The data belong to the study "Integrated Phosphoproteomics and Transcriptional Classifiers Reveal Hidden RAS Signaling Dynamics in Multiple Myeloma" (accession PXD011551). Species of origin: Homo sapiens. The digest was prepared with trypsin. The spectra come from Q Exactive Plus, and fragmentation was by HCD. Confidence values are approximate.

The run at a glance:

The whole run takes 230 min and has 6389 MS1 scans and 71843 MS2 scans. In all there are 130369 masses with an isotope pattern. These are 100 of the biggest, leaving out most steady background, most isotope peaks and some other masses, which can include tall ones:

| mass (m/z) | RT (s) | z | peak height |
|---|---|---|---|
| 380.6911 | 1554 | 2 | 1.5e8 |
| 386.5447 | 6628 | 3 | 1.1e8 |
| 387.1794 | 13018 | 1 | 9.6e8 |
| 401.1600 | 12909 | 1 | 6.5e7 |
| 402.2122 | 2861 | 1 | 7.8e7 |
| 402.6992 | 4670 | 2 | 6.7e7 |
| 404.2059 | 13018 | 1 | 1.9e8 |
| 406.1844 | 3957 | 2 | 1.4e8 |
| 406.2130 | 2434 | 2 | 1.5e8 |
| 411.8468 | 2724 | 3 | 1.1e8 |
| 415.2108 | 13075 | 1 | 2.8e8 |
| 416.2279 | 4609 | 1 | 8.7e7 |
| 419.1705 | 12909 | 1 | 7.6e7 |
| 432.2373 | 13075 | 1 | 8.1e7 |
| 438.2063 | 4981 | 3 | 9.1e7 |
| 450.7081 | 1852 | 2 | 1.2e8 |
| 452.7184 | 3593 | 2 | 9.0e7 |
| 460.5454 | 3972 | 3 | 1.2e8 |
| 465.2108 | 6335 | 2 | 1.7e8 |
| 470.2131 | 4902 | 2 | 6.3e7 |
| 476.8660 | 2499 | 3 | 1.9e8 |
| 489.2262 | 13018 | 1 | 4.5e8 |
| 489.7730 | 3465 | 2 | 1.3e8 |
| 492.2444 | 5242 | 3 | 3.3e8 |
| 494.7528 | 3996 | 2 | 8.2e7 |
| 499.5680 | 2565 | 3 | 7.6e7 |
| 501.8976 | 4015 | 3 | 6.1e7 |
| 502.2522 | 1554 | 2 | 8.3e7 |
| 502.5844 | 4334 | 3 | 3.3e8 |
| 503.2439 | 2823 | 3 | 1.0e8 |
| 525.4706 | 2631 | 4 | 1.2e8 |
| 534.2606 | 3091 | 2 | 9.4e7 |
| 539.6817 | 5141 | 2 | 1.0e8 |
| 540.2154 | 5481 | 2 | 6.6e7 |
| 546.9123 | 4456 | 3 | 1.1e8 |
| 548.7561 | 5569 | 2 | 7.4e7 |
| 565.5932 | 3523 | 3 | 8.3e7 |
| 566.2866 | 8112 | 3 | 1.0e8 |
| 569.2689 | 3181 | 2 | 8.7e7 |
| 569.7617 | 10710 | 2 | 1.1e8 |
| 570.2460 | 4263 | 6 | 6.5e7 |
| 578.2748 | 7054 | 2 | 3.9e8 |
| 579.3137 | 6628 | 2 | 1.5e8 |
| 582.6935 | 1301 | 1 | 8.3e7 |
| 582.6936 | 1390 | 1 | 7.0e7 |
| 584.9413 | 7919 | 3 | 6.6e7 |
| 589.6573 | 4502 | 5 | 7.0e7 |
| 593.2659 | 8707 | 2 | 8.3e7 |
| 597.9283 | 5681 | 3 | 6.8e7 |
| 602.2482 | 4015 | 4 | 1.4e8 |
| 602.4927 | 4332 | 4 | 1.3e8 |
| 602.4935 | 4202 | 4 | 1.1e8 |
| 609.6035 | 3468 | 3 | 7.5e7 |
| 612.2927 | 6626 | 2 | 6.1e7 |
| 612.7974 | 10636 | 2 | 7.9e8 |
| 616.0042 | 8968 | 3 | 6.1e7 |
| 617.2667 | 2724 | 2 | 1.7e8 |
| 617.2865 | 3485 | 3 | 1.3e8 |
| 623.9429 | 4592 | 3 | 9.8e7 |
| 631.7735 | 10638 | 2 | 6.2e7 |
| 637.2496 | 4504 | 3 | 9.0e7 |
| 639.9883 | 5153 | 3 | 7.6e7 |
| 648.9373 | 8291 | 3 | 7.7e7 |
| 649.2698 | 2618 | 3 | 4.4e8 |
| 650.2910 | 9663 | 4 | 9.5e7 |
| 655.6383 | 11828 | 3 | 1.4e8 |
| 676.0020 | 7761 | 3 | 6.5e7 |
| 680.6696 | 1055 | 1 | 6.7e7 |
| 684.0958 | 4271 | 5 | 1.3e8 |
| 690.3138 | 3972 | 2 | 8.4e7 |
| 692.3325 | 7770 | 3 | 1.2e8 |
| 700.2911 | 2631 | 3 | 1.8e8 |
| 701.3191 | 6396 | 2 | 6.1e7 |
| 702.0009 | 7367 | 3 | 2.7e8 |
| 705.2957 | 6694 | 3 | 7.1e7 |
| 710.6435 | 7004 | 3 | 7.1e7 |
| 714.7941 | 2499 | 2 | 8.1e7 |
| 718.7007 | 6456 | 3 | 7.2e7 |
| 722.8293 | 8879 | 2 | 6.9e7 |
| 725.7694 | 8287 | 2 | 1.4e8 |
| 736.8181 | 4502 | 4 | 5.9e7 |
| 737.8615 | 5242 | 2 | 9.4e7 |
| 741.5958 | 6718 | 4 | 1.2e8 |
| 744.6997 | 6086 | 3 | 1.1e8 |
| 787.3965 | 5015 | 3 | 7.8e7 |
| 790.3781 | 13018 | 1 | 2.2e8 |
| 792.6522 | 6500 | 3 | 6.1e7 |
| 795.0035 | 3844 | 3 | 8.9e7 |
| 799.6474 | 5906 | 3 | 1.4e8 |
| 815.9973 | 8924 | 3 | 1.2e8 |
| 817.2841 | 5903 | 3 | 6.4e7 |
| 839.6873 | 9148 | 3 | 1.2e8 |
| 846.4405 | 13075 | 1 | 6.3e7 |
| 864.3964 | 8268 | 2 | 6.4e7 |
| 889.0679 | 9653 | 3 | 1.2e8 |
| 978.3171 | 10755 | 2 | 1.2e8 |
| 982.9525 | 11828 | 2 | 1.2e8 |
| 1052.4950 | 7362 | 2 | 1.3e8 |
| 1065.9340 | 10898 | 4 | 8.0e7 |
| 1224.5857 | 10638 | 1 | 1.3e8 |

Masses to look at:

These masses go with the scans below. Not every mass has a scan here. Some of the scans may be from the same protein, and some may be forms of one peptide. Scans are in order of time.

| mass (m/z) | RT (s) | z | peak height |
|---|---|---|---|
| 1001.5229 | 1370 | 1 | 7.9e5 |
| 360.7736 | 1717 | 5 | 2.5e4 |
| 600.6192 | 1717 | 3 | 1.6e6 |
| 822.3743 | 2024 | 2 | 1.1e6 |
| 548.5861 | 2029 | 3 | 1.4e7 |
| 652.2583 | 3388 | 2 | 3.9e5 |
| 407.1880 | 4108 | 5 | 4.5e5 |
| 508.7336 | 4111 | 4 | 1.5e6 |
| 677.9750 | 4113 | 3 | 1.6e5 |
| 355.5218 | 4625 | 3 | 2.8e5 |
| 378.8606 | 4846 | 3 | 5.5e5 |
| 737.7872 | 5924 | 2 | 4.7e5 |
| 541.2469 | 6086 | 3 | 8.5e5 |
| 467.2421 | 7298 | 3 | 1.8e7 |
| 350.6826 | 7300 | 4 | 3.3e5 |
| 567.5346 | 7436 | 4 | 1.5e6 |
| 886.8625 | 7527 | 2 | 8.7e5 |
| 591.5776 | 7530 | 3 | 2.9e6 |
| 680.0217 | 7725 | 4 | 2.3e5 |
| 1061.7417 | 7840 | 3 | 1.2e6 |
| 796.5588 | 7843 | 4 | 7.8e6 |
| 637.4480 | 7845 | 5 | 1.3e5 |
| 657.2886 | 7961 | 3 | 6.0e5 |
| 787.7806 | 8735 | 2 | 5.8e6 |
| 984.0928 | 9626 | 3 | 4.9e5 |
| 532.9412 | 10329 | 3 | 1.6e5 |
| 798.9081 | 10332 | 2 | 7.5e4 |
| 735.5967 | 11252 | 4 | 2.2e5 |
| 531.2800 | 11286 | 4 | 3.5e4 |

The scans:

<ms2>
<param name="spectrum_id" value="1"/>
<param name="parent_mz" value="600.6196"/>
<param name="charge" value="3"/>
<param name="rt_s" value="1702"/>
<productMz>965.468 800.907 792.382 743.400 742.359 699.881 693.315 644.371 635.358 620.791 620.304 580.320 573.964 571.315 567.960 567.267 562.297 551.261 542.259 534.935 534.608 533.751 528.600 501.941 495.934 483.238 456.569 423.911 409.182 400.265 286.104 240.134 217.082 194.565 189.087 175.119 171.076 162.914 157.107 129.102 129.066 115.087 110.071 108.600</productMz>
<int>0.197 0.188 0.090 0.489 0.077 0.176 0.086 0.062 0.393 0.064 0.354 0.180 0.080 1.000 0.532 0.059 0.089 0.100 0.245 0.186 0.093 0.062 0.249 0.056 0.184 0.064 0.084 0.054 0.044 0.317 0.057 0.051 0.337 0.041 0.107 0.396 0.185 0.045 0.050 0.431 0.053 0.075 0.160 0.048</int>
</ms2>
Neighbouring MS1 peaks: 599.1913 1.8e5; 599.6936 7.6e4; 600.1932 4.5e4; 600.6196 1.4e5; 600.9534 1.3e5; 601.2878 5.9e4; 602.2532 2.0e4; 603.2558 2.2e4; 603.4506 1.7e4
Fragment assignments: 175.12 y1 +R; 400.27 y3 +PK; 567.27 y4 +S[Phospho]; 620.30 y10 2+; 792.38 y13 2+ +SEK; 217.08 b2 +TD; 157.11 y1-H2O; 571.32 y10-H3PO4 2+; 635.36 y11-H3PO4 2+; 699.88 y12-H3PO4 2+; 743.40 y13-H3PO4 2+; 800.91 y14-H3PO4 2+; 286.10 b3-H2O; 189.09 a2; 567.96 prec-H3PO4 3+
Proposed sequence: TDSEKPFRGSQS[Phospho]PKR
Confidence: highly likely
Alternatives: none in contention

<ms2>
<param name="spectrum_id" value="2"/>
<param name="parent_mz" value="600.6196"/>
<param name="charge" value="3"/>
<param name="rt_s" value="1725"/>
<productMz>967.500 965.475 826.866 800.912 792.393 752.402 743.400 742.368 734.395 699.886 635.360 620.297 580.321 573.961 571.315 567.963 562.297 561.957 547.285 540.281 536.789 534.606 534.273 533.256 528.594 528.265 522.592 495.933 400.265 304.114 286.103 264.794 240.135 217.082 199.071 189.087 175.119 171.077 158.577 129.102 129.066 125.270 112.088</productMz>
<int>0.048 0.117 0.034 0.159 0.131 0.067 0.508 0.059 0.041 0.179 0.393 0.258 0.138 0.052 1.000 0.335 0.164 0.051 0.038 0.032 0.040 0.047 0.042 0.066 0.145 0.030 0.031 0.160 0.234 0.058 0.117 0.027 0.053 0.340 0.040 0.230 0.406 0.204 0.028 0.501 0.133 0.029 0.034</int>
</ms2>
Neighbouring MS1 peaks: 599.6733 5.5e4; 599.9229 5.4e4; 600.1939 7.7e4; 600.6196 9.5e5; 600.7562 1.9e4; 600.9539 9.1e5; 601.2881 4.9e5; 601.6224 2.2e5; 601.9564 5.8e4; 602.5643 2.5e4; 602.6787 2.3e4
Same precursor as scan 1 and at about the same time. Shared peaks include scan 1's b2, y1, y3, y10 2+ and y13 2+.
Fragment assignments: 175.12 y1 +R; 400.27 y3 +PK; 620.30 y10 2+; 792.39 y13 2+ +SEK; 528.59 y13 3+; 217.08 b2 +TD; 304.11 b3 +S; 571.32 y10-H3PO4 2+; 635.36 y11-H3PO4 2+; 699.89 y12-H3PO4 2+; 743.40 y13-H3PO4 2+; 800.91 y14-H3PO4 2+; 199.07 b2-H2O; 286.10 b3-H2O; 189.09 a2; 567.96 prec-H3PO4 3+; 112.09 imm. R-NH3
Proposed sequence: TDSEKPFRGSQS[Phospho]PKR
Confidence: highly likely
Alternatives: TDSEKPFRGS[Phospho]QSPKR [less likely]
The peaks do not settle the modification site.

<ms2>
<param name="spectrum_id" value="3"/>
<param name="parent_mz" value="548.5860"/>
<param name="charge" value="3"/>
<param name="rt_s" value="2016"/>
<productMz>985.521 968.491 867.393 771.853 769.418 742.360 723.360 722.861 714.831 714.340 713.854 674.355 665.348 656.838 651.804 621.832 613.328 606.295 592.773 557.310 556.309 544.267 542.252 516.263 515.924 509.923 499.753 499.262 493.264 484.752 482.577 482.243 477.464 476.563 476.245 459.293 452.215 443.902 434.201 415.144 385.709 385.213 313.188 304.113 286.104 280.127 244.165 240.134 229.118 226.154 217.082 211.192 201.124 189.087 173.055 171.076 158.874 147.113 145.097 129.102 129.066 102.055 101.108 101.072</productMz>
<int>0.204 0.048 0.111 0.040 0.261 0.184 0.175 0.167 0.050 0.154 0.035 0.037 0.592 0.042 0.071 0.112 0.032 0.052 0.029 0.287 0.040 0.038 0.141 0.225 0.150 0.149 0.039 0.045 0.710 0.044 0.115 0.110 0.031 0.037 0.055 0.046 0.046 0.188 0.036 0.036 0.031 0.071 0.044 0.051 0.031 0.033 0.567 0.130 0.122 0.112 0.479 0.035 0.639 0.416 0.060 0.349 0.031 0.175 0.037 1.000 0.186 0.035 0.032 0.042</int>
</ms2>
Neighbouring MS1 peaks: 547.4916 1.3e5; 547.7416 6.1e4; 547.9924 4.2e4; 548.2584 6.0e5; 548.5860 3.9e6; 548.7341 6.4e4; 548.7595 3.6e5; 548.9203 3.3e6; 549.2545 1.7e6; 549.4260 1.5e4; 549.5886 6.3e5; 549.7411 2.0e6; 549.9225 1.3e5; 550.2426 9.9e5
Relative to scan 1, the neutral mass is about 156.10 Da lighter. The peaks in common include that scan's b2. Shifted by that mass, divided by the ion's charge: scan 1's y3 to 244.17 (y2 here), y10 2+ to 542.25 (y9 2+ here), y13 2+ to 714.34 (y12 2+ here).
Fragment assignments: 147.11 y1 +K; 244.17 y2 +P; 542.25 y9 2+; 606.30 y10 2+ +K; 714.34 y12 2+ +SE; 476.56 y12 3+; 771.85 y13 2+ +D; 217.08 b2 +TD; 304.11 b3 +S; 129.10 y1-H2O; 226.15 y2-H2O; 313.19 y3-H3PO4; 985.52 y9-H3PO4; 493.26 y9-H3PO4 2+; 557.31 y10-H3PO4 2+; 621.83 y11-H3PO4 2+; 665.35 y12-H3PO4 2+; 722.86 y13-H3PO4 2+; 286.10 b3-H2O; 415.14 b4-H2O; 544.27 b10-H2O 2+; 651.80 b12-H3PO4 2+; 189.09 a2; 515.92 prec-H3PO4 3+; 101.07 imm. Q; 101.11 imm. K; 102.06 imm. E; 516.26 prec-H3PO4 3+ iso1; 723.36 y13-H3PO4 2+ iso1
Proposed sequence: TDSEKPFRGSQS[Phospho]PK
Confidence: highly likely
Alternatives: TDSEKPFRGS[Phospho]QSPK [less likely]
The peaks do not settle the modification site.

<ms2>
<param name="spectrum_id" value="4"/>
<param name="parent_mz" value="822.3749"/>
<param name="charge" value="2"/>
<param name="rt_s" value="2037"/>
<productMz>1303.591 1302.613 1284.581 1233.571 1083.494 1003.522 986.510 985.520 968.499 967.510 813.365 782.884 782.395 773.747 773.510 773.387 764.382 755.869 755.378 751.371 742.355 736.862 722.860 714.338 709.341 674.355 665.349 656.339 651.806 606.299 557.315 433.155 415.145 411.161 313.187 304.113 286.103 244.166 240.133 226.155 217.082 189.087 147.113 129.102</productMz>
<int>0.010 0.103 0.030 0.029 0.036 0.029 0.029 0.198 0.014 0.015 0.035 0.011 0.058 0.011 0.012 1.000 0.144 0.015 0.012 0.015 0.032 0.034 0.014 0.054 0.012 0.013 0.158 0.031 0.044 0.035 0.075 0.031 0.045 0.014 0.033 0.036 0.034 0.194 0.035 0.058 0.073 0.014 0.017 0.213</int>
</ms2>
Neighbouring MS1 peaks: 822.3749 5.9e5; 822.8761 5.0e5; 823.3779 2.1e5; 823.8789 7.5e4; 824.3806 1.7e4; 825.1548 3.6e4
The same neutral mass as scan 3, in a different charge state and at about the same time. Shared peaks include that scan's b2, b3, y1, y2, y10 2+ and y12 2+.
Fragment assignments: 147.11 y1 +K; 244.17 y2 +P; 411.16 y3 +S[Phospho]; 1083.49 y9; 606.30 y10 2+ +K; 714.34 y12 2+ +SE; 217.08 b2 +TD; 304.11 b3 +S; 433.16 b4 +E; 1233.57 b11; 129.10 y1-H2O; 226.16 y2-H2O; 313.19 y3-H3PO4; 985.52 y9-H3PO4; 557.32 y10-H3PO4 2+; 665.35 y12-H3PO4 2+; 722.86 y13-H3PO4 2+; 286.10 b3-H2O; 415.15 b4-H2O; 1302.61 b12-H3PO4; 651.81 b12-H3PO4 2+; 189.09 a2; 773.39 prec-H3PO4 2+; 813.37 prec-H2O 2+
Proposed sequence: TDSEKPFRGSQS[Phospho]PK
Confidence: almost certain
Alternatives: none in contention

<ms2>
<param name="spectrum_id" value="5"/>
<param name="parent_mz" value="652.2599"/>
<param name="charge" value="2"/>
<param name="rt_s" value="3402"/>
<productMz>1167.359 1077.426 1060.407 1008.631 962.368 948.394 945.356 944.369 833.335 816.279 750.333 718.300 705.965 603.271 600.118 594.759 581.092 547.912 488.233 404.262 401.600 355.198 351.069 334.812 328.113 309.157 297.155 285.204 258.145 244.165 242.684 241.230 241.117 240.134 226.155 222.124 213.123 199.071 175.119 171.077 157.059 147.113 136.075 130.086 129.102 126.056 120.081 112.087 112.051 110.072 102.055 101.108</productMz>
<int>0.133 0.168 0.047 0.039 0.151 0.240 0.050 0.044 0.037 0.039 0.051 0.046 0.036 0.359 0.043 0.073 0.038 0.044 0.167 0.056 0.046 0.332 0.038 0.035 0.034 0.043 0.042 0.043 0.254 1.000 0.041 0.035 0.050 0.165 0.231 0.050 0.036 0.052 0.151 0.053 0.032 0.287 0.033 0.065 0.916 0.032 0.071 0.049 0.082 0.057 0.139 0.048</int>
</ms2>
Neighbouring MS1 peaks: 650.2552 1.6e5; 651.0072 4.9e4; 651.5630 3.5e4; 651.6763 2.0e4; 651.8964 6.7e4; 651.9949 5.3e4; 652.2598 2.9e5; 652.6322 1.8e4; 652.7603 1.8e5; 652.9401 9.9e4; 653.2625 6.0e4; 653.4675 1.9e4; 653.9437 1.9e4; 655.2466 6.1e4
Fragment assignments: 147.11 y1 +K; 244.17 y2 +P; 488.23 y4 +DE; 603.27 y5 +D; 750.33 y6 +F; 258.15 b2 +KE; 816.28 b6; 129.10 y1-H2O; 130.09 y1-NH3; 226.16 y2-H2O; 355.20 y3-H2O; 948.39 y8-H3PO4; 1077.43 y9-H3PO4; 240.13 b2-H2O; 241.12 b2-NH3; 718.30 b6-H3PO4; 833.34 b7-H3PO4; 962.37 b8-H3PO4; 101.11 a1; 102.06 imm. E; 120.08 imm. F
Proposed sequence: KES[Phospho]EFDDEPK
Confidence: almost certain
Alternatives: none in contention

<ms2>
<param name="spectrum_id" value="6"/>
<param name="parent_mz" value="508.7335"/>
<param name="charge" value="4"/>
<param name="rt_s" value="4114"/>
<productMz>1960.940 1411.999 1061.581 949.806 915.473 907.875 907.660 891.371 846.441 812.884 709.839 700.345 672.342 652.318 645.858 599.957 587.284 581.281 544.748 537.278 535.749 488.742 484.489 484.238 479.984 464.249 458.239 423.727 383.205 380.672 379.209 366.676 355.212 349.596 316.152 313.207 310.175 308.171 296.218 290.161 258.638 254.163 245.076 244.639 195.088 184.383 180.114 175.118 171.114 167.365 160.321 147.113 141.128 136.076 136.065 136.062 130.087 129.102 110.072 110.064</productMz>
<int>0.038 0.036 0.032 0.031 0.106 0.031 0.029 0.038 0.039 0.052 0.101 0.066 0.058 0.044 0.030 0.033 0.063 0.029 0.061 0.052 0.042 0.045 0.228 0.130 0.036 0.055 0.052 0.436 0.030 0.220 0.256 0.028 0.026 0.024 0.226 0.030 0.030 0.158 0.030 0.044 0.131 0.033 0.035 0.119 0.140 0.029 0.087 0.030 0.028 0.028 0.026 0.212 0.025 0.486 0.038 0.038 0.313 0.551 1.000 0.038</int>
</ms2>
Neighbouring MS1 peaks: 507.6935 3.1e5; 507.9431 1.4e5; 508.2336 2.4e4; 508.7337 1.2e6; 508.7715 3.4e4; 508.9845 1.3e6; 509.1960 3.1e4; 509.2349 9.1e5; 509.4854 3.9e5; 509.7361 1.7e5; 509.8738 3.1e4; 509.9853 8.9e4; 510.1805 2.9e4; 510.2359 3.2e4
Fragment assignments: 147.11 y1 +K; 310.18 y2 +Y; 464.25 y4 +PG; 846.44 y7 +PRE; 423.73 y7 2+; 195.09 b2 +HG; 308.17 b3 +L; 379.21 b4 +A; 258.64 b5 2+ +H; 316.15 b6 2+ +D; 380.67 b7 2+ +E; 891.37 b8 +M; 129.10 y1-H2O; 130.09 y1-NH3; 915.47 y8-H3PO4; 458.24 y8-H3PO4 2+; 652.32 y11-H3PO4 2+; 709.84 y12-H3PO4 2+; 290.16 b3-H2O; 544.75 b10-H3PO4 2+; 812.88 b15-H3PO4 2+; 484.24 prec-H3PO4 4+; 171.11 int GL; 245.08 int DE; 254.16 int PR; 383.21 int PRE; 537.28 int PREPG; 700.35 int PREPGY; 110.07 imm. H; 136.08 imm. Y; 484.49 prec-H3PO4 4+ iso1
Proposed sequence: HGLAHDEMKS[Phospho]PREPGYK
Confidence: almost certain
Alternatives: none in contention

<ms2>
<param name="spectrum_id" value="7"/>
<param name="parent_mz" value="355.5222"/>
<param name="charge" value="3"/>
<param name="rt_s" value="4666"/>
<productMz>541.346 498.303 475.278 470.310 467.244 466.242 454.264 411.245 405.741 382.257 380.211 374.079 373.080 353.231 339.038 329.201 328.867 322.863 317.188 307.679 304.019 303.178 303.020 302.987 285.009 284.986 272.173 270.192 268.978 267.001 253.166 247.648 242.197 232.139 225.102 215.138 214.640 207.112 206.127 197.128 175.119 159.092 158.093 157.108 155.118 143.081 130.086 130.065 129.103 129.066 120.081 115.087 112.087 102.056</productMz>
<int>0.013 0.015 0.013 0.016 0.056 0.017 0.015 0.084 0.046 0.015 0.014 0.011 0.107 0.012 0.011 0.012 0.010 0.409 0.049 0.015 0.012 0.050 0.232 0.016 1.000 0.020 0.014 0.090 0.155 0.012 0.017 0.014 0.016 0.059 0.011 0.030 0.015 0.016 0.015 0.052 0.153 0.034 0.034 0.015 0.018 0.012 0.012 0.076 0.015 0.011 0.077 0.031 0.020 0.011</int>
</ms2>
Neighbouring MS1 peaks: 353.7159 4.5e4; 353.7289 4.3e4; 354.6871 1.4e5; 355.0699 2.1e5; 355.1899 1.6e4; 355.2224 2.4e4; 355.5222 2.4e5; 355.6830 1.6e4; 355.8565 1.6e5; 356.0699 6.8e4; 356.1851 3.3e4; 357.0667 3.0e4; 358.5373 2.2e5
Fragment assignments: 175.12 y1 +R; 214.64 y3 2+ +PR; 307.68 y4 2+ +W; 270.19 b2 +RL; 157.11 y1-H2O; 158.09 y1-NH3; 411.25 y3-NH3; 206.13 y3-NH3 2+; 405.74 y6-H3PO4 2+; 253.17 b2-NH3; 353.23 b3-H3PO4; 242.20 a2; 322.86 prec-H3PO4 3+; 112.09 imm. R-NH3; 159.09 imm. W
Proposed sequence: RLT[Phospho]WPRR
Confidence: almost certain
Alternatives: none in contention

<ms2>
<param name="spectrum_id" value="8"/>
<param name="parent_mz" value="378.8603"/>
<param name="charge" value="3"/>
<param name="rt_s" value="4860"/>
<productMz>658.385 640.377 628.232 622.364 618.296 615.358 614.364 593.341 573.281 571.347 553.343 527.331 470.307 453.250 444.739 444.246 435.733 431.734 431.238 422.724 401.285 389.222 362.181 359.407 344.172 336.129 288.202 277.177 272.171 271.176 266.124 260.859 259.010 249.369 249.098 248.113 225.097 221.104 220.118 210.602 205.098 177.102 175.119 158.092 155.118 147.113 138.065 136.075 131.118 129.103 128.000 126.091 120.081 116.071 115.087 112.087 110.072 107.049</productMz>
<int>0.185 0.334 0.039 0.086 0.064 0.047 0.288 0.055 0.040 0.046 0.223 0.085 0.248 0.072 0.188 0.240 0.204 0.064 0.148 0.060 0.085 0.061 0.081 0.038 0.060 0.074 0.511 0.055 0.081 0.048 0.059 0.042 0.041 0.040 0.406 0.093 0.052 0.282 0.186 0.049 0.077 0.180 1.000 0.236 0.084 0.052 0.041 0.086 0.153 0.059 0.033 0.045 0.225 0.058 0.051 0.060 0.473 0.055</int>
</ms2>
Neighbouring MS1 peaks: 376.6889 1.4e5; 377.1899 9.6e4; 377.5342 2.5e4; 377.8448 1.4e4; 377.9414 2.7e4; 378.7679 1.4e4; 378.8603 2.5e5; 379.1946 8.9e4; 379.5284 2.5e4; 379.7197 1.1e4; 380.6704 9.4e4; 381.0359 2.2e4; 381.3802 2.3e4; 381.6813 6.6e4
Fragment assignments: nothing assigned
Proposed sequence: unassigned

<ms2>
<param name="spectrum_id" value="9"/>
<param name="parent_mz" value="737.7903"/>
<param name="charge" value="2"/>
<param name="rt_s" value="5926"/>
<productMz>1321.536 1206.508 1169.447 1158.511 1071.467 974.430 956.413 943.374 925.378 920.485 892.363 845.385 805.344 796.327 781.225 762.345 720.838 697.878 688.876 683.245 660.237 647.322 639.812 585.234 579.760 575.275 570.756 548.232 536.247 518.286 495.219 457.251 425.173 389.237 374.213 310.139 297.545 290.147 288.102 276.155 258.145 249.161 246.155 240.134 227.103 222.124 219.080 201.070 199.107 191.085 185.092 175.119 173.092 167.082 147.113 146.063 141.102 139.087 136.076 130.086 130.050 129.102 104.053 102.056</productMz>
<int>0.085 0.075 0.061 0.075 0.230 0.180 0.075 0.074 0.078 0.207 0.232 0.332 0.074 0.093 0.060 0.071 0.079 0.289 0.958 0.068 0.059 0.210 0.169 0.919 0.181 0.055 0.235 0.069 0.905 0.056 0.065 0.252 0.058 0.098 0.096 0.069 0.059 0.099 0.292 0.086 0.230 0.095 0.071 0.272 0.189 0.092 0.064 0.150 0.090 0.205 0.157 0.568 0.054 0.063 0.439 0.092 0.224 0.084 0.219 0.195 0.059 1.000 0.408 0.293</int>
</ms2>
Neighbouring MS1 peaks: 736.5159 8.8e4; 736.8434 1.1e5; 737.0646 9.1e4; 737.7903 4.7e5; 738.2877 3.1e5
Fragment assignments: 147.11 y1 +K; 276.16 y2 +E; 389.24 y3 +I; 518.29 y4 +E; 647.32 y5 +E; 762.35 y6 +D; 943.37 y7 +T[Phospho]; 1169.45 y9 +PE; 585.23 y9 2+; 219.08 b2 +MS; 129.10 y1-H2O; 130.09 y1-NH3; 258.15 y2-H2O; 845.39 y7-H3PO4; 974.43 y8-H3PO4; 1071.47 y9-H3PO4; 536.25 y9-H3PO4 2+; 1158.51 y10-H3PO4; 579.76 y10-H3PO4 2+; 201.07 b2-H2O; 288.10 b3-H2O; 191.09 a2; 167.08 int SP-H2O; 185.09 int SP; 199.11 int PE-CO; 227.10 int PE; 781.23 int PET[Phospho]DEE; 102.06 imm. E; 104.05 imm. M
Proposed sequence: MSSPET[Phospho]DEEIEK
Confidence: almost certain
Alternatives: none in contention

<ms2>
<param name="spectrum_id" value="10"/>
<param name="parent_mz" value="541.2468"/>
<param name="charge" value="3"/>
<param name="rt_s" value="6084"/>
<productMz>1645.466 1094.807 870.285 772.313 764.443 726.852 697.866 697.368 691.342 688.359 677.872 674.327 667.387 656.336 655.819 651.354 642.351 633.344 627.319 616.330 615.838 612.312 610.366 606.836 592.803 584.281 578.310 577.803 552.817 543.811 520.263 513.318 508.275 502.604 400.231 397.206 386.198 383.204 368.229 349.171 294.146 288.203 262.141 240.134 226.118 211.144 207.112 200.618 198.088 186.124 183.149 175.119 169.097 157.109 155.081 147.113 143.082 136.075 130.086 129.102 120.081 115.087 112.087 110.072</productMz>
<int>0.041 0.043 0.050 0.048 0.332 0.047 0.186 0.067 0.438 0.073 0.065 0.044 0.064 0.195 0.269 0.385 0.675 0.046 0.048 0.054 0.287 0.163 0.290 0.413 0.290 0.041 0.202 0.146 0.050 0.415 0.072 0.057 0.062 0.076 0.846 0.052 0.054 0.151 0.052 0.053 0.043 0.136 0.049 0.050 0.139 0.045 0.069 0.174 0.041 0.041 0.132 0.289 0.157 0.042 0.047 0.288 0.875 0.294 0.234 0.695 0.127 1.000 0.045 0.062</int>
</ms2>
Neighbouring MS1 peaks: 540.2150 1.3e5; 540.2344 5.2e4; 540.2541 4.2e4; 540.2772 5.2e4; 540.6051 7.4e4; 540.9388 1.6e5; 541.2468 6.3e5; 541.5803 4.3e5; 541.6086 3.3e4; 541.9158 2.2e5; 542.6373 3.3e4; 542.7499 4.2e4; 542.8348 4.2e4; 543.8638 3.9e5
Fragment assignments: 175.12 y1 +R; 400.23 y4 +PGA; 200.62 y4 2+; 513.32 y5 +L; 610.37 y6 +P; 667.39 y7 +G; 764.44 y8 +P; 592.80 y11 2+ +PRS[Phospho]; 143.08 b2 +AA; 157.11 y1-H2O; 383.20 y4-NH3; 543.81 y11-H3PO4 2+; 584.28 y11-NH3 2+; 627.32 y12-H3PO4 2+; 655.82 y13-H3PO4 2+; 691.34 y14-H3PO4 2+; 726.85 y15-H3PO4 2+; 115.09 a2; 186.12 a3; 155.08 int PG; 183.15 int PL-CO; 211.14 int PL; 226.12 int PGA; 112.09 imm. R-NH3
Proposed sequence: AAAGS[Phospho]PRS[Phospho]PGPLPGAR
Confidence: almost certain
Alternatives: none in contention

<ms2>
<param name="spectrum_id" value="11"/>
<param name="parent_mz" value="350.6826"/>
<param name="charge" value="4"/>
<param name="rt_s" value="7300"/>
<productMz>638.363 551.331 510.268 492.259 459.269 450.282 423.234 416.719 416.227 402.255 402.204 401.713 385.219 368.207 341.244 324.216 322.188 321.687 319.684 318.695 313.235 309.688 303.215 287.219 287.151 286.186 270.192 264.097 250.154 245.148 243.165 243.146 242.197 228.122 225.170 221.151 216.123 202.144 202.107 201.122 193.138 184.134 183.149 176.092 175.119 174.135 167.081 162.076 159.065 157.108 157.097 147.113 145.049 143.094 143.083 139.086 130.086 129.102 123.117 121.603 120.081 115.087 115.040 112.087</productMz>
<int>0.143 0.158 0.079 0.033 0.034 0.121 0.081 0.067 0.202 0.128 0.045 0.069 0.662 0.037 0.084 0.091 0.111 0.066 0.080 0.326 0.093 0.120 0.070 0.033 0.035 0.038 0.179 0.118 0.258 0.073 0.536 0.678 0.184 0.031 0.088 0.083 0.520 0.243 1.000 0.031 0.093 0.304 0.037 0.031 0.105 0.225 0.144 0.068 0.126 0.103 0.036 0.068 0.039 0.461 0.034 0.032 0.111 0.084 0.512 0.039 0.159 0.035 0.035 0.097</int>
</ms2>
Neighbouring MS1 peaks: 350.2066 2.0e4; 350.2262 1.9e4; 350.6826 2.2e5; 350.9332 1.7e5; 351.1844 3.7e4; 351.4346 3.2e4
Fragment assignments: 147.11 y1 +K; 303.22 y2 +R; 450.28 y3 +F; 551.33 y4 +T; 638.36 y5 +S; 319.68 y5 2+; 368.21 y6 2+ +P; 270.19 b2 +RI; 385.22 b3 +D; 129.10 y1-H2O; 130.09 y1-NH3; 286.19 y2-NH3; 459.27 y8-H3PO4 2+; 242.20 a2; 492.26 int STFR; 112.09 imm. R-NH3; 120.08 imm. F
Proposed sequence: RIDIS[Phospho]PSTFRK
Confidence: almost certain
Alternatives: none in contention

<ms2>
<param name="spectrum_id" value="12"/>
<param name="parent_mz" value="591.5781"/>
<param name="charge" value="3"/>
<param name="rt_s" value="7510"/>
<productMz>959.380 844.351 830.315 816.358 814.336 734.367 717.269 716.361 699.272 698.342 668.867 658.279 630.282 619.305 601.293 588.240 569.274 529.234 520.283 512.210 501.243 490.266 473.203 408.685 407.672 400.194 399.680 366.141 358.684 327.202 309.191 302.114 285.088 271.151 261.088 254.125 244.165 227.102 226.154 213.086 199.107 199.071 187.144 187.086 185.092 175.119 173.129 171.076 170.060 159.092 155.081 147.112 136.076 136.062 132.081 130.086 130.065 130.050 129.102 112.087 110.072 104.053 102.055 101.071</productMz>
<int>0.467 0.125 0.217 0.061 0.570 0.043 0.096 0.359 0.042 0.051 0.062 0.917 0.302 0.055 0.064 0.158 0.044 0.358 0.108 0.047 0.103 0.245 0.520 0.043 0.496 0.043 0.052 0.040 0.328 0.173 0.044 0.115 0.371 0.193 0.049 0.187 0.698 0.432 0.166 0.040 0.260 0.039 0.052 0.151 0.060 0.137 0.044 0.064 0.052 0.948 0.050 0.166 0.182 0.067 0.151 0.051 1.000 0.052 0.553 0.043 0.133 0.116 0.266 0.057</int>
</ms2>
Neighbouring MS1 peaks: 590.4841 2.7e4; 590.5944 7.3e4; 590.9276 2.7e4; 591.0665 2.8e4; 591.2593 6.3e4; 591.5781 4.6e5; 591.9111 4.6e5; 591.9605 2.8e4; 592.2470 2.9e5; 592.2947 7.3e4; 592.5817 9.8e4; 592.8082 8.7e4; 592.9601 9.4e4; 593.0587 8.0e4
Fragment assignments: 147.11 y1 +K; 244.17 y2 +P; 588.24 y4 +YT[Phospho]; 814.34 y6 +PE; 407.67 y6 2+; 271.15 b2 +NR; 400.19 b3 +E; 529.23 b4 +E; 658.28 b5 +E; 844.35 b6 +W; 959.38 b7 +D; 129.10 y1-H2O; 130.09 y1-NH3; 226.15 y2-H2O; 327.20 y3-H3PO4; 490.27 y4-H3PO4; 619.31 y5-H3PO4; 699.27 y5-H2O; 716.36 y6-H3PO4; 358.68 y6-H3PO4 2+; 254.13 b2-NH3; 512.21 b4-NH3; 501.24 a4; 630.28 a5; 816.36 a6; 185.09 int DP-CO; 199.11 int PE-CO; 213.09 int DP; 227.10 int PE; 302.11 int WD; 102.06 imm. E; 112.09 imm. R-NH3; 136.08 imm. Y; 159.09 imm. W
Proposed sequence: NREEEWDPEYT[Phospho]PK
Confidence: almost certain
Alternatives: none in contention

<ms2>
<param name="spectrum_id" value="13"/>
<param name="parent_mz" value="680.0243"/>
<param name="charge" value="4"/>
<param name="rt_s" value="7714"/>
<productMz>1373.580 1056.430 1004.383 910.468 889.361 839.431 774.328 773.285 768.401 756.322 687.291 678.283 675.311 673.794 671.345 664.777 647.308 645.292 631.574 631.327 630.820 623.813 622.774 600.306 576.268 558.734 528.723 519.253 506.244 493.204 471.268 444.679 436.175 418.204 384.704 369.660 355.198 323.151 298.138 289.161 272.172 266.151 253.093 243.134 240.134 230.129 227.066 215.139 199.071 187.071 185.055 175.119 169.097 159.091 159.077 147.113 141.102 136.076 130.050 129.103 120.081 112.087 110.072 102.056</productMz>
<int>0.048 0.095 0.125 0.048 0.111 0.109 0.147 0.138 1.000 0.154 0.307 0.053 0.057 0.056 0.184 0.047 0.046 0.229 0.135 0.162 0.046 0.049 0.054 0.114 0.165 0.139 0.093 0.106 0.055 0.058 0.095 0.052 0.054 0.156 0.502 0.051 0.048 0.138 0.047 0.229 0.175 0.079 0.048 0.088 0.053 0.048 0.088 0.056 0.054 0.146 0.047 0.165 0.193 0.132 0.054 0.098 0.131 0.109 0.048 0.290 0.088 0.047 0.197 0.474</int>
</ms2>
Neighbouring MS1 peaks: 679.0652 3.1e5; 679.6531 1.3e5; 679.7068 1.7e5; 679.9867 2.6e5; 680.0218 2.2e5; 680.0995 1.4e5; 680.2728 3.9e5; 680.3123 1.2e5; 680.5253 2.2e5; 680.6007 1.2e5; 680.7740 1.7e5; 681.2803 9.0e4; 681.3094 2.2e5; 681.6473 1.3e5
Fragment assignments: 175.12 y1 +R; 289.16 y2 +N; 418.20 y3 +E; 519.25 y4 +T; 576.27 y5 +G; 622.77 b11 2+; 1373.58 b12 +E; 687.29 b12 2+; 645.29 y6-H3PO4; 323.15 y6-H3PO4 2+; 774.33 y7-H3PO4; 889.36 y8-H3PO4; 1004.38 y9-H3PO4; 678.28 b12-H2O 2+; 230.13 a2; 102.06 imm. E; 110.07 imm. H; 112.09 imm. R-NH3; 120.08 imm. F; 159.09 imm. W
Proposed sequence: WAHDKFSGEEGEIEDDES[Phospho]GTENR
Confidence: almost certain
Alternatives: none in contention

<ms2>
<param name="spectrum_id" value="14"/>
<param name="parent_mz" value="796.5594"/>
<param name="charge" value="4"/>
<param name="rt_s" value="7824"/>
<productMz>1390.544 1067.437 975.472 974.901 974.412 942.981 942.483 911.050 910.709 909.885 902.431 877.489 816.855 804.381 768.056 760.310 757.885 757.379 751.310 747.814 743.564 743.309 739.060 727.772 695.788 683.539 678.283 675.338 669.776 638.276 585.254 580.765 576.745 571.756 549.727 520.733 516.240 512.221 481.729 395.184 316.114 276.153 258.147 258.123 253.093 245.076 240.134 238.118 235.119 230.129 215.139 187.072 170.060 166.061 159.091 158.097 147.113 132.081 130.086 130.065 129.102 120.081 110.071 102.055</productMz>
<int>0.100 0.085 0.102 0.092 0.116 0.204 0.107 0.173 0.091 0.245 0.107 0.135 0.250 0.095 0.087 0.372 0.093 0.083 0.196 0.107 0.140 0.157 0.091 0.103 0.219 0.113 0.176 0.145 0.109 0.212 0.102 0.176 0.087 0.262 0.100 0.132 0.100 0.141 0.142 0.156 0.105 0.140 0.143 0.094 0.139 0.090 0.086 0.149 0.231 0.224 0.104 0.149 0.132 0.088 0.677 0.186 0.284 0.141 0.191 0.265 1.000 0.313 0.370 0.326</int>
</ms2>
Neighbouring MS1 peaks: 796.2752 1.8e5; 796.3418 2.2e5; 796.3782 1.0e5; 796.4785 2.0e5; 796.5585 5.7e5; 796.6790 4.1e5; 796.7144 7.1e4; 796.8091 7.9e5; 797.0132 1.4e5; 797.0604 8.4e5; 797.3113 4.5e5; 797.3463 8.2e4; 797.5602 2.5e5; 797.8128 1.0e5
Fragment assignments: 147.11 y1 +K; 276.15 y2 +E; 675.34 y5 +NRE; 804.38 y6 +E; 481.73 y8 2+ +GT; 258.12 b2 +WA; 395.18 b3 +H; 129.10 y1-H2O; 130.09 y1-NH3; 258.15 y2-H2O; 516.24 y9-H3PO4 2+; 580.77 y10-H3PO4 2+; 638.28 y11-H3PO4 2+; 695.79 y12-H3PO4 2+; 760.31 y13-H3PO4 2+; 816.86 y14-H3PO4 2+; 909.89 y16-H3PO4 2+; 974.41 y17-H3PO4 2+; 1067.44 y19-H3PO4 2+; 520.73 b9-H3PO4 2+; 585.25 b10-H3PO4 2+; 678.28 b12-H3PO4 2+; 230.13 a2; 187.07 int GE; 245.08 int ED; 253.09 int HD; 316.11 int GEE; 102.06 imm. E; 110.07 imm. H; 120.08 imm. F; 159.09 imm. W
Proposed sequence: WAHDKFS[Phospho]GEEGEIEDDES[Phospho]GTENREEK
Confidence: highly likely
Alternatives: WAHDKFS[Phospho]GEEGEIEDDESGT[Phospho]ENREEK [less likely]
The peaks do not settle the modification site.

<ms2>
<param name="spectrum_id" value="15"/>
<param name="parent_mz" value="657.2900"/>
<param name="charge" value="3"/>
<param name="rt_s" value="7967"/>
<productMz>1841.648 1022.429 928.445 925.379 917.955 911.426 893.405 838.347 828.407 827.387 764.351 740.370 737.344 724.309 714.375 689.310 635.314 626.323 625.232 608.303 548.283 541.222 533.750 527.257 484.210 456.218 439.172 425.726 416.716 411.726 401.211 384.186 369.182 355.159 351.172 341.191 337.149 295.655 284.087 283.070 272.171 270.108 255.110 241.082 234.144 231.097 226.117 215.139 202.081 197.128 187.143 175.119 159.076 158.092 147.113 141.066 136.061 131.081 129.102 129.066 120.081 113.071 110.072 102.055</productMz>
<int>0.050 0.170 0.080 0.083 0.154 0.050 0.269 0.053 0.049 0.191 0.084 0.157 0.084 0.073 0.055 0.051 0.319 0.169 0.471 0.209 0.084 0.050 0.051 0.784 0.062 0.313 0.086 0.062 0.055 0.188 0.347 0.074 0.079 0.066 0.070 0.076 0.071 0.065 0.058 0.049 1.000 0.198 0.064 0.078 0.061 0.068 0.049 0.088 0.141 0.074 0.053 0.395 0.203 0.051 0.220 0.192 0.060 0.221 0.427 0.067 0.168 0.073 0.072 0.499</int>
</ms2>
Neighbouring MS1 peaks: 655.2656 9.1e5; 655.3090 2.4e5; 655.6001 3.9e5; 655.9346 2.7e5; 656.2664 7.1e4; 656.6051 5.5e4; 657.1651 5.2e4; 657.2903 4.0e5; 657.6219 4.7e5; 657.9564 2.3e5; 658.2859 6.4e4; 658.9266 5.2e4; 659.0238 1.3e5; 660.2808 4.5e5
Fragment assignments: 175.12 y1 +R; 401.21 y3 +PE; 548.28 y4 +F; 635.31 y5 +S; 764.35 y6 +E; 893.41 y7 +E; 1022.43 y8 +E; 158.09 y1-NH3; 384.19 y3-NH3; 608.30 b5-H3PO4; 737.34 b6-H3PO4; 369.18 b6-H3PO4 2+; 425.73 b7-H3PO4 2+; 102.06 imm. E; 120.08 imm. F
Proposed sequence: [Gln->pyro-Glu]-QRKT[Phospho]EELEEESFPER
Confidence: almost certain
Alternatives: none in contention
Likely co-fragmented peptide: GTENGVNGTLTSNVADS[Phospho]PR (3+), giving 159.08 b2; 272.17 y2; 439.17 y3; 625.23 y5; 838.35 y7; 925.38 y8

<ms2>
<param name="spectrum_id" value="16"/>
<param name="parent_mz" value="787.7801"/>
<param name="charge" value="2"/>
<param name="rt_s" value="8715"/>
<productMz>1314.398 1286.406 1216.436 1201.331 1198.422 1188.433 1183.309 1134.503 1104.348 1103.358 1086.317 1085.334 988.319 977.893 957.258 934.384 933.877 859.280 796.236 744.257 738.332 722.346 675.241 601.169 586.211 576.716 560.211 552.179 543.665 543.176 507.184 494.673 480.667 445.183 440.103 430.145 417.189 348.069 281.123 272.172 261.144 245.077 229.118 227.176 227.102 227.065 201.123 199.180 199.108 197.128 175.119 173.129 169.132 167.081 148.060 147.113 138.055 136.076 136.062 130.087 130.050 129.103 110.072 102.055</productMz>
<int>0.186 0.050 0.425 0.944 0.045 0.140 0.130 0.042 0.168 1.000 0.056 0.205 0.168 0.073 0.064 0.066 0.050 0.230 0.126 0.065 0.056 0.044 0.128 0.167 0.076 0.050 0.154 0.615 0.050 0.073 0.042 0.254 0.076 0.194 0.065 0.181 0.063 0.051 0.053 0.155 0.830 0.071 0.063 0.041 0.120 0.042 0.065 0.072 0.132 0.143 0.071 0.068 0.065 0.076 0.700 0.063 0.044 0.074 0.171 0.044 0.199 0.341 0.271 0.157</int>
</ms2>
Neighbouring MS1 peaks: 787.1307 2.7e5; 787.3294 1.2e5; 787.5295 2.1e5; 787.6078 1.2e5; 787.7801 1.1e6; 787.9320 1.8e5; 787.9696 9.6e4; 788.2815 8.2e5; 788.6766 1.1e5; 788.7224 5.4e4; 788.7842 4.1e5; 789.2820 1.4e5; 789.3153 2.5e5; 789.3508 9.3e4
Fragment assignments: 148.06 y1 +E; 261.14 y2 +L; 744.26 y12 2+; 445.18 b4; 560.21 b5 +D; 675.24 b6 +D; 957.26 b8 +S[Phospho]D; 1086.32 b9 +E; 543.67 b9 2+; 1201.33 b10 +D; 601.17 b10 2+; 1314.40 b11 +L; 130.05 y1-H2O; 859.28 b8-H3PO4; 430.15 b8-H3PO4 2+; 988.32 b9-H3PO4; 494.67 b9-H3PO4 2+; 1103.36 b10-H3PO4; 1183.31 b10-H2O; 552.18 b10-H3PO4 2+; 1216.44 b11-H3PO4; 417.19 a4; 199.18 int LL-CO; 201.12 int DL-CO; 227.07 int DE-H2O; 227.18 int LL; 229.12 int DL; 245.08 int DE; 102.06 imm. E; 110.07 imm. H; 136.08 imm. Y
Proposed sequence: SGYHDDS[Phospho]DEDLLE
Confidence: almost certain
Alternatives: none in contention

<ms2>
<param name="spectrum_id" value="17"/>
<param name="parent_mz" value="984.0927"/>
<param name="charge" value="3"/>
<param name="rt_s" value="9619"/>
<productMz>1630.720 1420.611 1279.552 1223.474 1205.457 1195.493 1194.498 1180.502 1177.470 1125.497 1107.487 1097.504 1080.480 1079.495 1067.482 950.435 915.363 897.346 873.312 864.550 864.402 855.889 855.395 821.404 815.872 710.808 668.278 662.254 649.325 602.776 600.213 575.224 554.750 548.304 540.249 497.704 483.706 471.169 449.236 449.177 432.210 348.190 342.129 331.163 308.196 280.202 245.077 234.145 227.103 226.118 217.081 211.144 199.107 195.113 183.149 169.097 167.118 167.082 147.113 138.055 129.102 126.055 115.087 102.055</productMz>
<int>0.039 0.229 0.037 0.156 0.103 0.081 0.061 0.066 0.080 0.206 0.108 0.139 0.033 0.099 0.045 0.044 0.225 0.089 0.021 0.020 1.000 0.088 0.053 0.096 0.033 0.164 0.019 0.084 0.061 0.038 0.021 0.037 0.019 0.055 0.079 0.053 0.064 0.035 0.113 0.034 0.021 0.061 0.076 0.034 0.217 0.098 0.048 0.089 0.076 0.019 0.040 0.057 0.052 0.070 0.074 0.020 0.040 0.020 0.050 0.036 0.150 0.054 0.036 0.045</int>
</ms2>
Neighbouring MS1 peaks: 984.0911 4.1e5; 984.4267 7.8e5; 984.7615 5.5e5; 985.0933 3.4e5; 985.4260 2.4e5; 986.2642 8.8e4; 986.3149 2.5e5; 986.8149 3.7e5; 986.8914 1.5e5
Fragment assignments: 147.11 y1 +K; 234.15 y2 +S; 348.19 y3 +N; 449.24 y4 +T; 548.30 y5 +V; 821.40 y8 +GSE; 950.44 y9 +E; 1079.50 y10 +E; 540.25 y10 2+; 1194.50 y11 +D; 1420.61 y13 +PE; 710.81 y13 2+; 1630.72 y15 +PL; 815.87 y15 2+; 864.40 y16 2+ +P; 575.22 b4; 662.25 b5 +S; 1223.47 b10; 129.10 y1-H2O; 331.16 y3-NH3; 432.21 y4-NH3; 1177.47 y11-NH3; 855.40 y16-H2O 2+; 855.89 y16-NH3 2+; 915.36 b8-H3PO4; 1125.50 b10-H3PO4; 1205.46 b10-H2O; 102.06 a1; 167.12 int PP-CO; 183.15 int PL-CO; 195.11 int PP; 199.11 int PE-CO; 211.14 int PL; 217.08 int SE; 227.10 int PE; 245.08 int ED; 308.20 int PLP; 342.13 int PED; 471.17 int PEDE; 600.21 int PEDEE; 1195.49 y11 iso1
Proposed sequence: EREC[Carbamidomethyl]SPSS[Phospho]PLPPLPEDEEGSEVTNSK
Confidence: more likely than not
Alternatives: EREC[Carbamidomethyl]SPS[Phospho]SPLPPLPEDEEGSEVTNSK [less likely]
The peaks do not settle the modification site.

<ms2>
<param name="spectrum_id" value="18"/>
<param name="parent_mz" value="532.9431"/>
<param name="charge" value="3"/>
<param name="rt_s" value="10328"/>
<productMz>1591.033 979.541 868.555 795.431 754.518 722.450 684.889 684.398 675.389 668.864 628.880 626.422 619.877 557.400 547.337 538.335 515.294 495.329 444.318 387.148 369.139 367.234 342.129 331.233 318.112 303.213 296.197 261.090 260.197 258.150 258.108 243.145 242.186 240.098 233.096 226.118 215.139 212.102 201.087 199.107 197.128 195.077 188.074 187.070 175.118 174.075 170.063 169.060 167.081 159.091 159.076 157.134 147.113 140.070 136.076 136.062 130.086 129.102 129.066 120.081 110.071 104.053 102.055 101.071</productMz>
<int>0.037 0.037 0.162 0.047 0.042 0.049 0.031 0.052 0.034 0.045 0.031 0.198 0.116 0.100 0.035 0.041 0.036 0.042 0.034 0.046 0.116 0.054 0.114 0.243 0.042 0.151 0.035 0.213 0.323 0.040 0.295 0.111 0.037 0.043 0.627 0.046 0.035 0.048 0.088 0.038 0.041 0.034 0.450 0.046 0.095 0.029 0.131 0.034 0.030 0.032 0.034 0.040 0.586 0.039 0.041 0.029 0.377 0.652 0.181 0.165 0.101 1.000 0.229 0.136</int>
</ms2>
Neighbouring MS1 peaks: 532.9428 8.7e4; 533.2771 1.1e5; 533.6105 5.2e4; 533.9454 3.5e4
Fragment assignments: 147.11 y1 +K; 260.20 y2 +L; 331.23 y3 +A; 444.32 y4 +L; 557.40 y5 +L; 668.86 y12 2+; 261.09 b2 +ME; 318.11 b3 +G; 129.10 y1-H2O; 130.09 y1-NH3; 242.19 y2-H2O; 626.42 y6-H3PO4; 754.52 y7-H3PO4; 868.56 y8-H3PO4; 619.88 y12-H3PO4 2+; 684.40 y13-H3PO4 2+; 233.10 a2; 101.07 int GA-CO; 129.07 int GA; 159.08 int EG-CO; 169.06 int EG-H2O; 187.07 int EG; 201.09 int AE; 240.10 int EGA-H2O; 243.15 int NK; 258.11 int EGA; 387.15 int EGAE; 102.06 imm. E; 104.05 imm. M
Proposed sequence: MEGAEINKS[Phospho]LLALK
Confidence: almost certain
Alternatives: none in contention

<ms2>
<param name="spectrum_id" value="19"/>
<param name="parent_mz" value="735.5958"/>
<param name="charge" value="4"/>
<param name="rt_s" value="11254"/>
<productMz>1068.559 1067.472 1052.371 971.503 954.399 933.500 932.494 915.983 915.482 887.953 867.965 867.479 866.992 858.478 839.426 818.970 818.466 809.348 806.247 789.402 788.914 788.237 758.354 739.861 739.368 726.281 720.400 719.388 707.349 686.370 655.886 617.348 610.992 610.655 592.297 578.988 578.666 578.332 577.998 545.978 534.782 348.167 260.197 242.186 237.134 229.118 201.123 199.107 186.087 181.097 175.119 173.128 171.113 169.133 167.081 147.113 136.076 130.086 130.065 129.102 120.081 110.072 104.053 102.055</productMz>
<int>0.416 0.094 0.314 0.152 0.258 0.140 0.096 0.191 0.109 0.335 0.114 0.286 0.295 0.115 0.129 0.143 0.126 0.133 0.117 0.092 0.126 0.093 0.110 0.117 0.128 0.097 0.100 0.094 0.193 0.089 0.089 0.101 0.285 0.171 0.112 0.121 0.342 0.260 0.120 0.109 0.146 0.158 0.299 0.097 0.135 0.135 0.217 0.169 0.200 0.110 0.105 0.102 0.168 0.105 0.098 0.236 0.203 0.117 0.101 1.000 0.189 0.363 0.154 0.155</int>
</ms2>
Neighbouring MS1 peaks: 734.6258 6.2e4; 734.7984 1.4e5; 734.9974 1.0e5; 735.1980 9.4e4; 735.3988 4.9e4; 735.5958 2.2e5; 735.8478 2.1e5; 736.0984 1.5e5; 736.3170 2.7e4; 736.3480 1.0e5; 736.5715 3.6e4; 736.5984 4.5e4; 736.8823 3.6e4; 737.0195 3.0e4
Fragment assignments: 147.11 y1 +K; 260.20 y2 +L; 617.35 y5 +IED; 971.50 y9; 1068.56 y10 +P; 534.78 y10 2+; 739.37 y14 2+; 839.43 y16 2+ +TV; 887.95 y17 2+ +P; 592.30 y17 3+; 237.13 b2 +HV; 1052.37 b9; 129.10 y1-H2O; 130.09 y1-NH3; 242.19 y2-H2O; 726.28 b7-H3PO4; 806.25 b7-H2O; 954.40 b9-H3PO4; 1067.47 b10-H3PO4; 102.06 imm. E; 104.05 imm. M; 110.07 imm. H
Proposed sequence: HVMS[Phospho]DSSLDLPTVSGQHPPAADIEDLK
Confidence: about even
Alternatives: HVMSDS[Phospho]SLDLPTVSGQHPPAADIEDLK [less likely]; HVMSDSS[Phospho]LDLPTVSGQHPPAADIEDLK [less likely]
The peaks do not settle the modification site.

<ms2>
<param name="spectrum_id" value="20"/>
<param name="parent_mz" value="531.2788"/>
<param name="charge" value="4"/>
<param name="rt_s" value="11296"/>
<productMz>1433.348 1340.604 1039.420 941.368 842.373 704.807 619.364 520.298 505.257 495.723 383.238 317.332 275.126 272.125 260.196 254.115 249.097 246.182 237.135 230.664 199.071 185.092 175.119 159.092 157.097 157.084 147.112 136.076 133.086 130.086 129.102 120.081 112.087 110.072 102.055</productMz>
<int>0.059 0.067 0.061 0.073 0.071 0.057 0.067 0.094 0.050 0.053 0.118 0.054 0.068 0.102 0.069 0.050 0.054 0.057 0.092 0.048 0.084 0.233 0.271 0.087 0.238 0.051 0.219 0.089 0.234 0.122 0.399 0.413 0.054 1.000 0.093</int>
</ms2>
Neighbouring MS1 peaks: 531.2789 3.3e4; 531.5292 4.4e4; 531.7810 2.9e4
Fragment assignments: 147.11 y1 +K; 246.18 y2 +V; 383.24 y3 +H; 520.30 y4 +H; 619.36 y5 +V; 185.09 b2 +SP; 272.13 b3 +S; 129.10 y1-H2O; 130.09 y1-NH3; 254.12 b3-H2O; 157.10 a2; 237.14 int VH; 275.13 int HH; 102.06 imm. E; 110.07 imm. H; 120.08 imm. F
Proposed sequence: SPSELFAQHIVT[Phospho]IVHHVK
Confidence: about even
Alternatives: SPS[Phospho]ELFAQHIVTIVHHVK [less likely]
The peaks do not settle the modification site.

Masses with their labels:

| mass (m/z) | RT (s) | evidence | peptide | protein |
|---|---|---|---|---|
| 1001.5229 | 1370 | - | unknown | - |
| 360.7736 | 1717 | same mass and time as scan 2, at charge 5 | TDSEKPFRGSQS[Phospho]PKR (site uncertain) | THRAP3 |
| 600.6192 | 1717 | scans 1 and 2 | TDSEKPFRGSQS[Phospho]PKR | THRAP3 |
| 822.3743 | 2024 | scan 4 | TDSEKPFRGSQS[Phospho]PK | THRAP3 |
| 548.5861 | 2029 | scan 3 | TDSEKPFRGSQS[Phospho]PK (site uncertain) | THRAP3 |
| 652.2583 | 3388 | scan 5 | KES[Phospho]EFDDEPK | THRAP3 |
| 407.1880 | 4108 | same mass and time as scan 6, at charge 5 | HGLAHDEMKS[Phospho]PREPGYK | THRAP3 |
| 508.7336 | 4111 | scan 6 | HGLAHDEMKS[Phospho]PREPGYK | THRAP3 |
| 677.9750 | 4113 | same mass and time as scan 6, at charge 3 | HGLAHDEMKS[Phospho]PREPGYK | THRAP3 |
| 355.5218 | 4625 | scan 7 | RLT[Phospho]WPRR | BCR |
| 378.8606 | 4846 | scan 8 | unknown | - |
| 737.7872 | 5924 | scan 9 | MSSPET[Phospho]DEEIEK | ABRAXAS1 |
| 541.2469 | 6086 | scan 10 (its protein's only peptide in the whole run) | AAAGS[Phospho]PRS[Phospho]PGPLPGAR | ISL2 (rests on one peptide) |
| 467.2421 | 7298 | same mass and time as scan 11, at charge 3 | RIDIS[Phospho]PSTFRK | THRAP3 |
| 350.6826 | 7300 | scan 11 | RIDIS[Phospho]PSTFRK | THRAP3 |
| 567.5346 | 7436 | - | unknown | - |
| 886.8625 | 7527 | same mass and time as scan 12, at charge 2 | NREEEWDPEYT[Phospho]PK | THRAP3 |
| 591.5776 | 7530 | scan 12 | NREEEWDPEYT[Phospho]PK | THRAP3 |
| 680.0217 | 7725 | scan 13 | WAHDKFSGEEGEIEDDES[Phospho]GTENR | THRAP3 |
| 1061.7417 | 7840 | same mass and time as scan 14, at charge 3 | WAHDKFS[Phospho]GEEGEIEDDES[Phospho]GTENREEK (site uncertain) | THRAP3 |
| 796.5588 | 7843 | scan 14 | WAHDKFS[Phospho]GEEGEIEDDES[Phospho]GTENREEK (site uncertain) | THRAP3 |
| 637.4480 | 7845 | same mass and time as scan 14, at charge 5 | WAHDKFS[Phospho]GEEGEIEDDES[Phospho]GTENREEK (site uncertain) | THRAP3 |
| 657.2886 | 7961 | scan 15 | [Gln->pyro-Glu]-QRKT[Phospho]EELEEESFPER | THRAP3 |
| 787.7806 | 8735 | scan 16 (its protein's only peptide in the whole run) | SGYHDDS[Phospho]DEDLLE | SORT1 (rests on one peptide) |
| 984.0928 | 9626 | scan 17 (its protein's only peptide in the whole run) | EREC[Carbamidomethyl]SPSS[Phospho]PLPPLPEDEEGSEVTNSK (site uncertain) | LIN37 (rests on one peptide) |
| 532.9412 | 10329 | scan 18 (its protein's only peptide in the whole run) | MEGAEINKS[Phospho]LLALK | KIF2C (rests on one peptide) |
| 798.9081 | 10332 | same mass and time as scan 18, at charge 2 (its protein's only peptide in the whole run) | MEGAEINKS[Phospho]LLALK | KIF2C (rests on one peptide) |
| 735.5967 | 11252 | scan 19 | HVMS[Phospho]DSSLDLPTVSGQHPPAADIEDLK (site uncertain) | SYNRG |
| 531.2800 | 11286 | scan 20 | SPSELFAQHIVT[Phospho]IVHHVK (site uncertain) | THRAP3 |

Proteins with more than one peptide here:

- Scans 1, 2, 3, 4, 5, 6, 11, 12, 13, 14, 15 and 20: 10 peptides of Thyroid hormone receptor-associated protein 3 (THRAP3, Q9Y2W1). These scans cover residues 397-411, 442-451, 484-498, 622-639, 678-705, 864-876 and 922-947 of its 955 residues.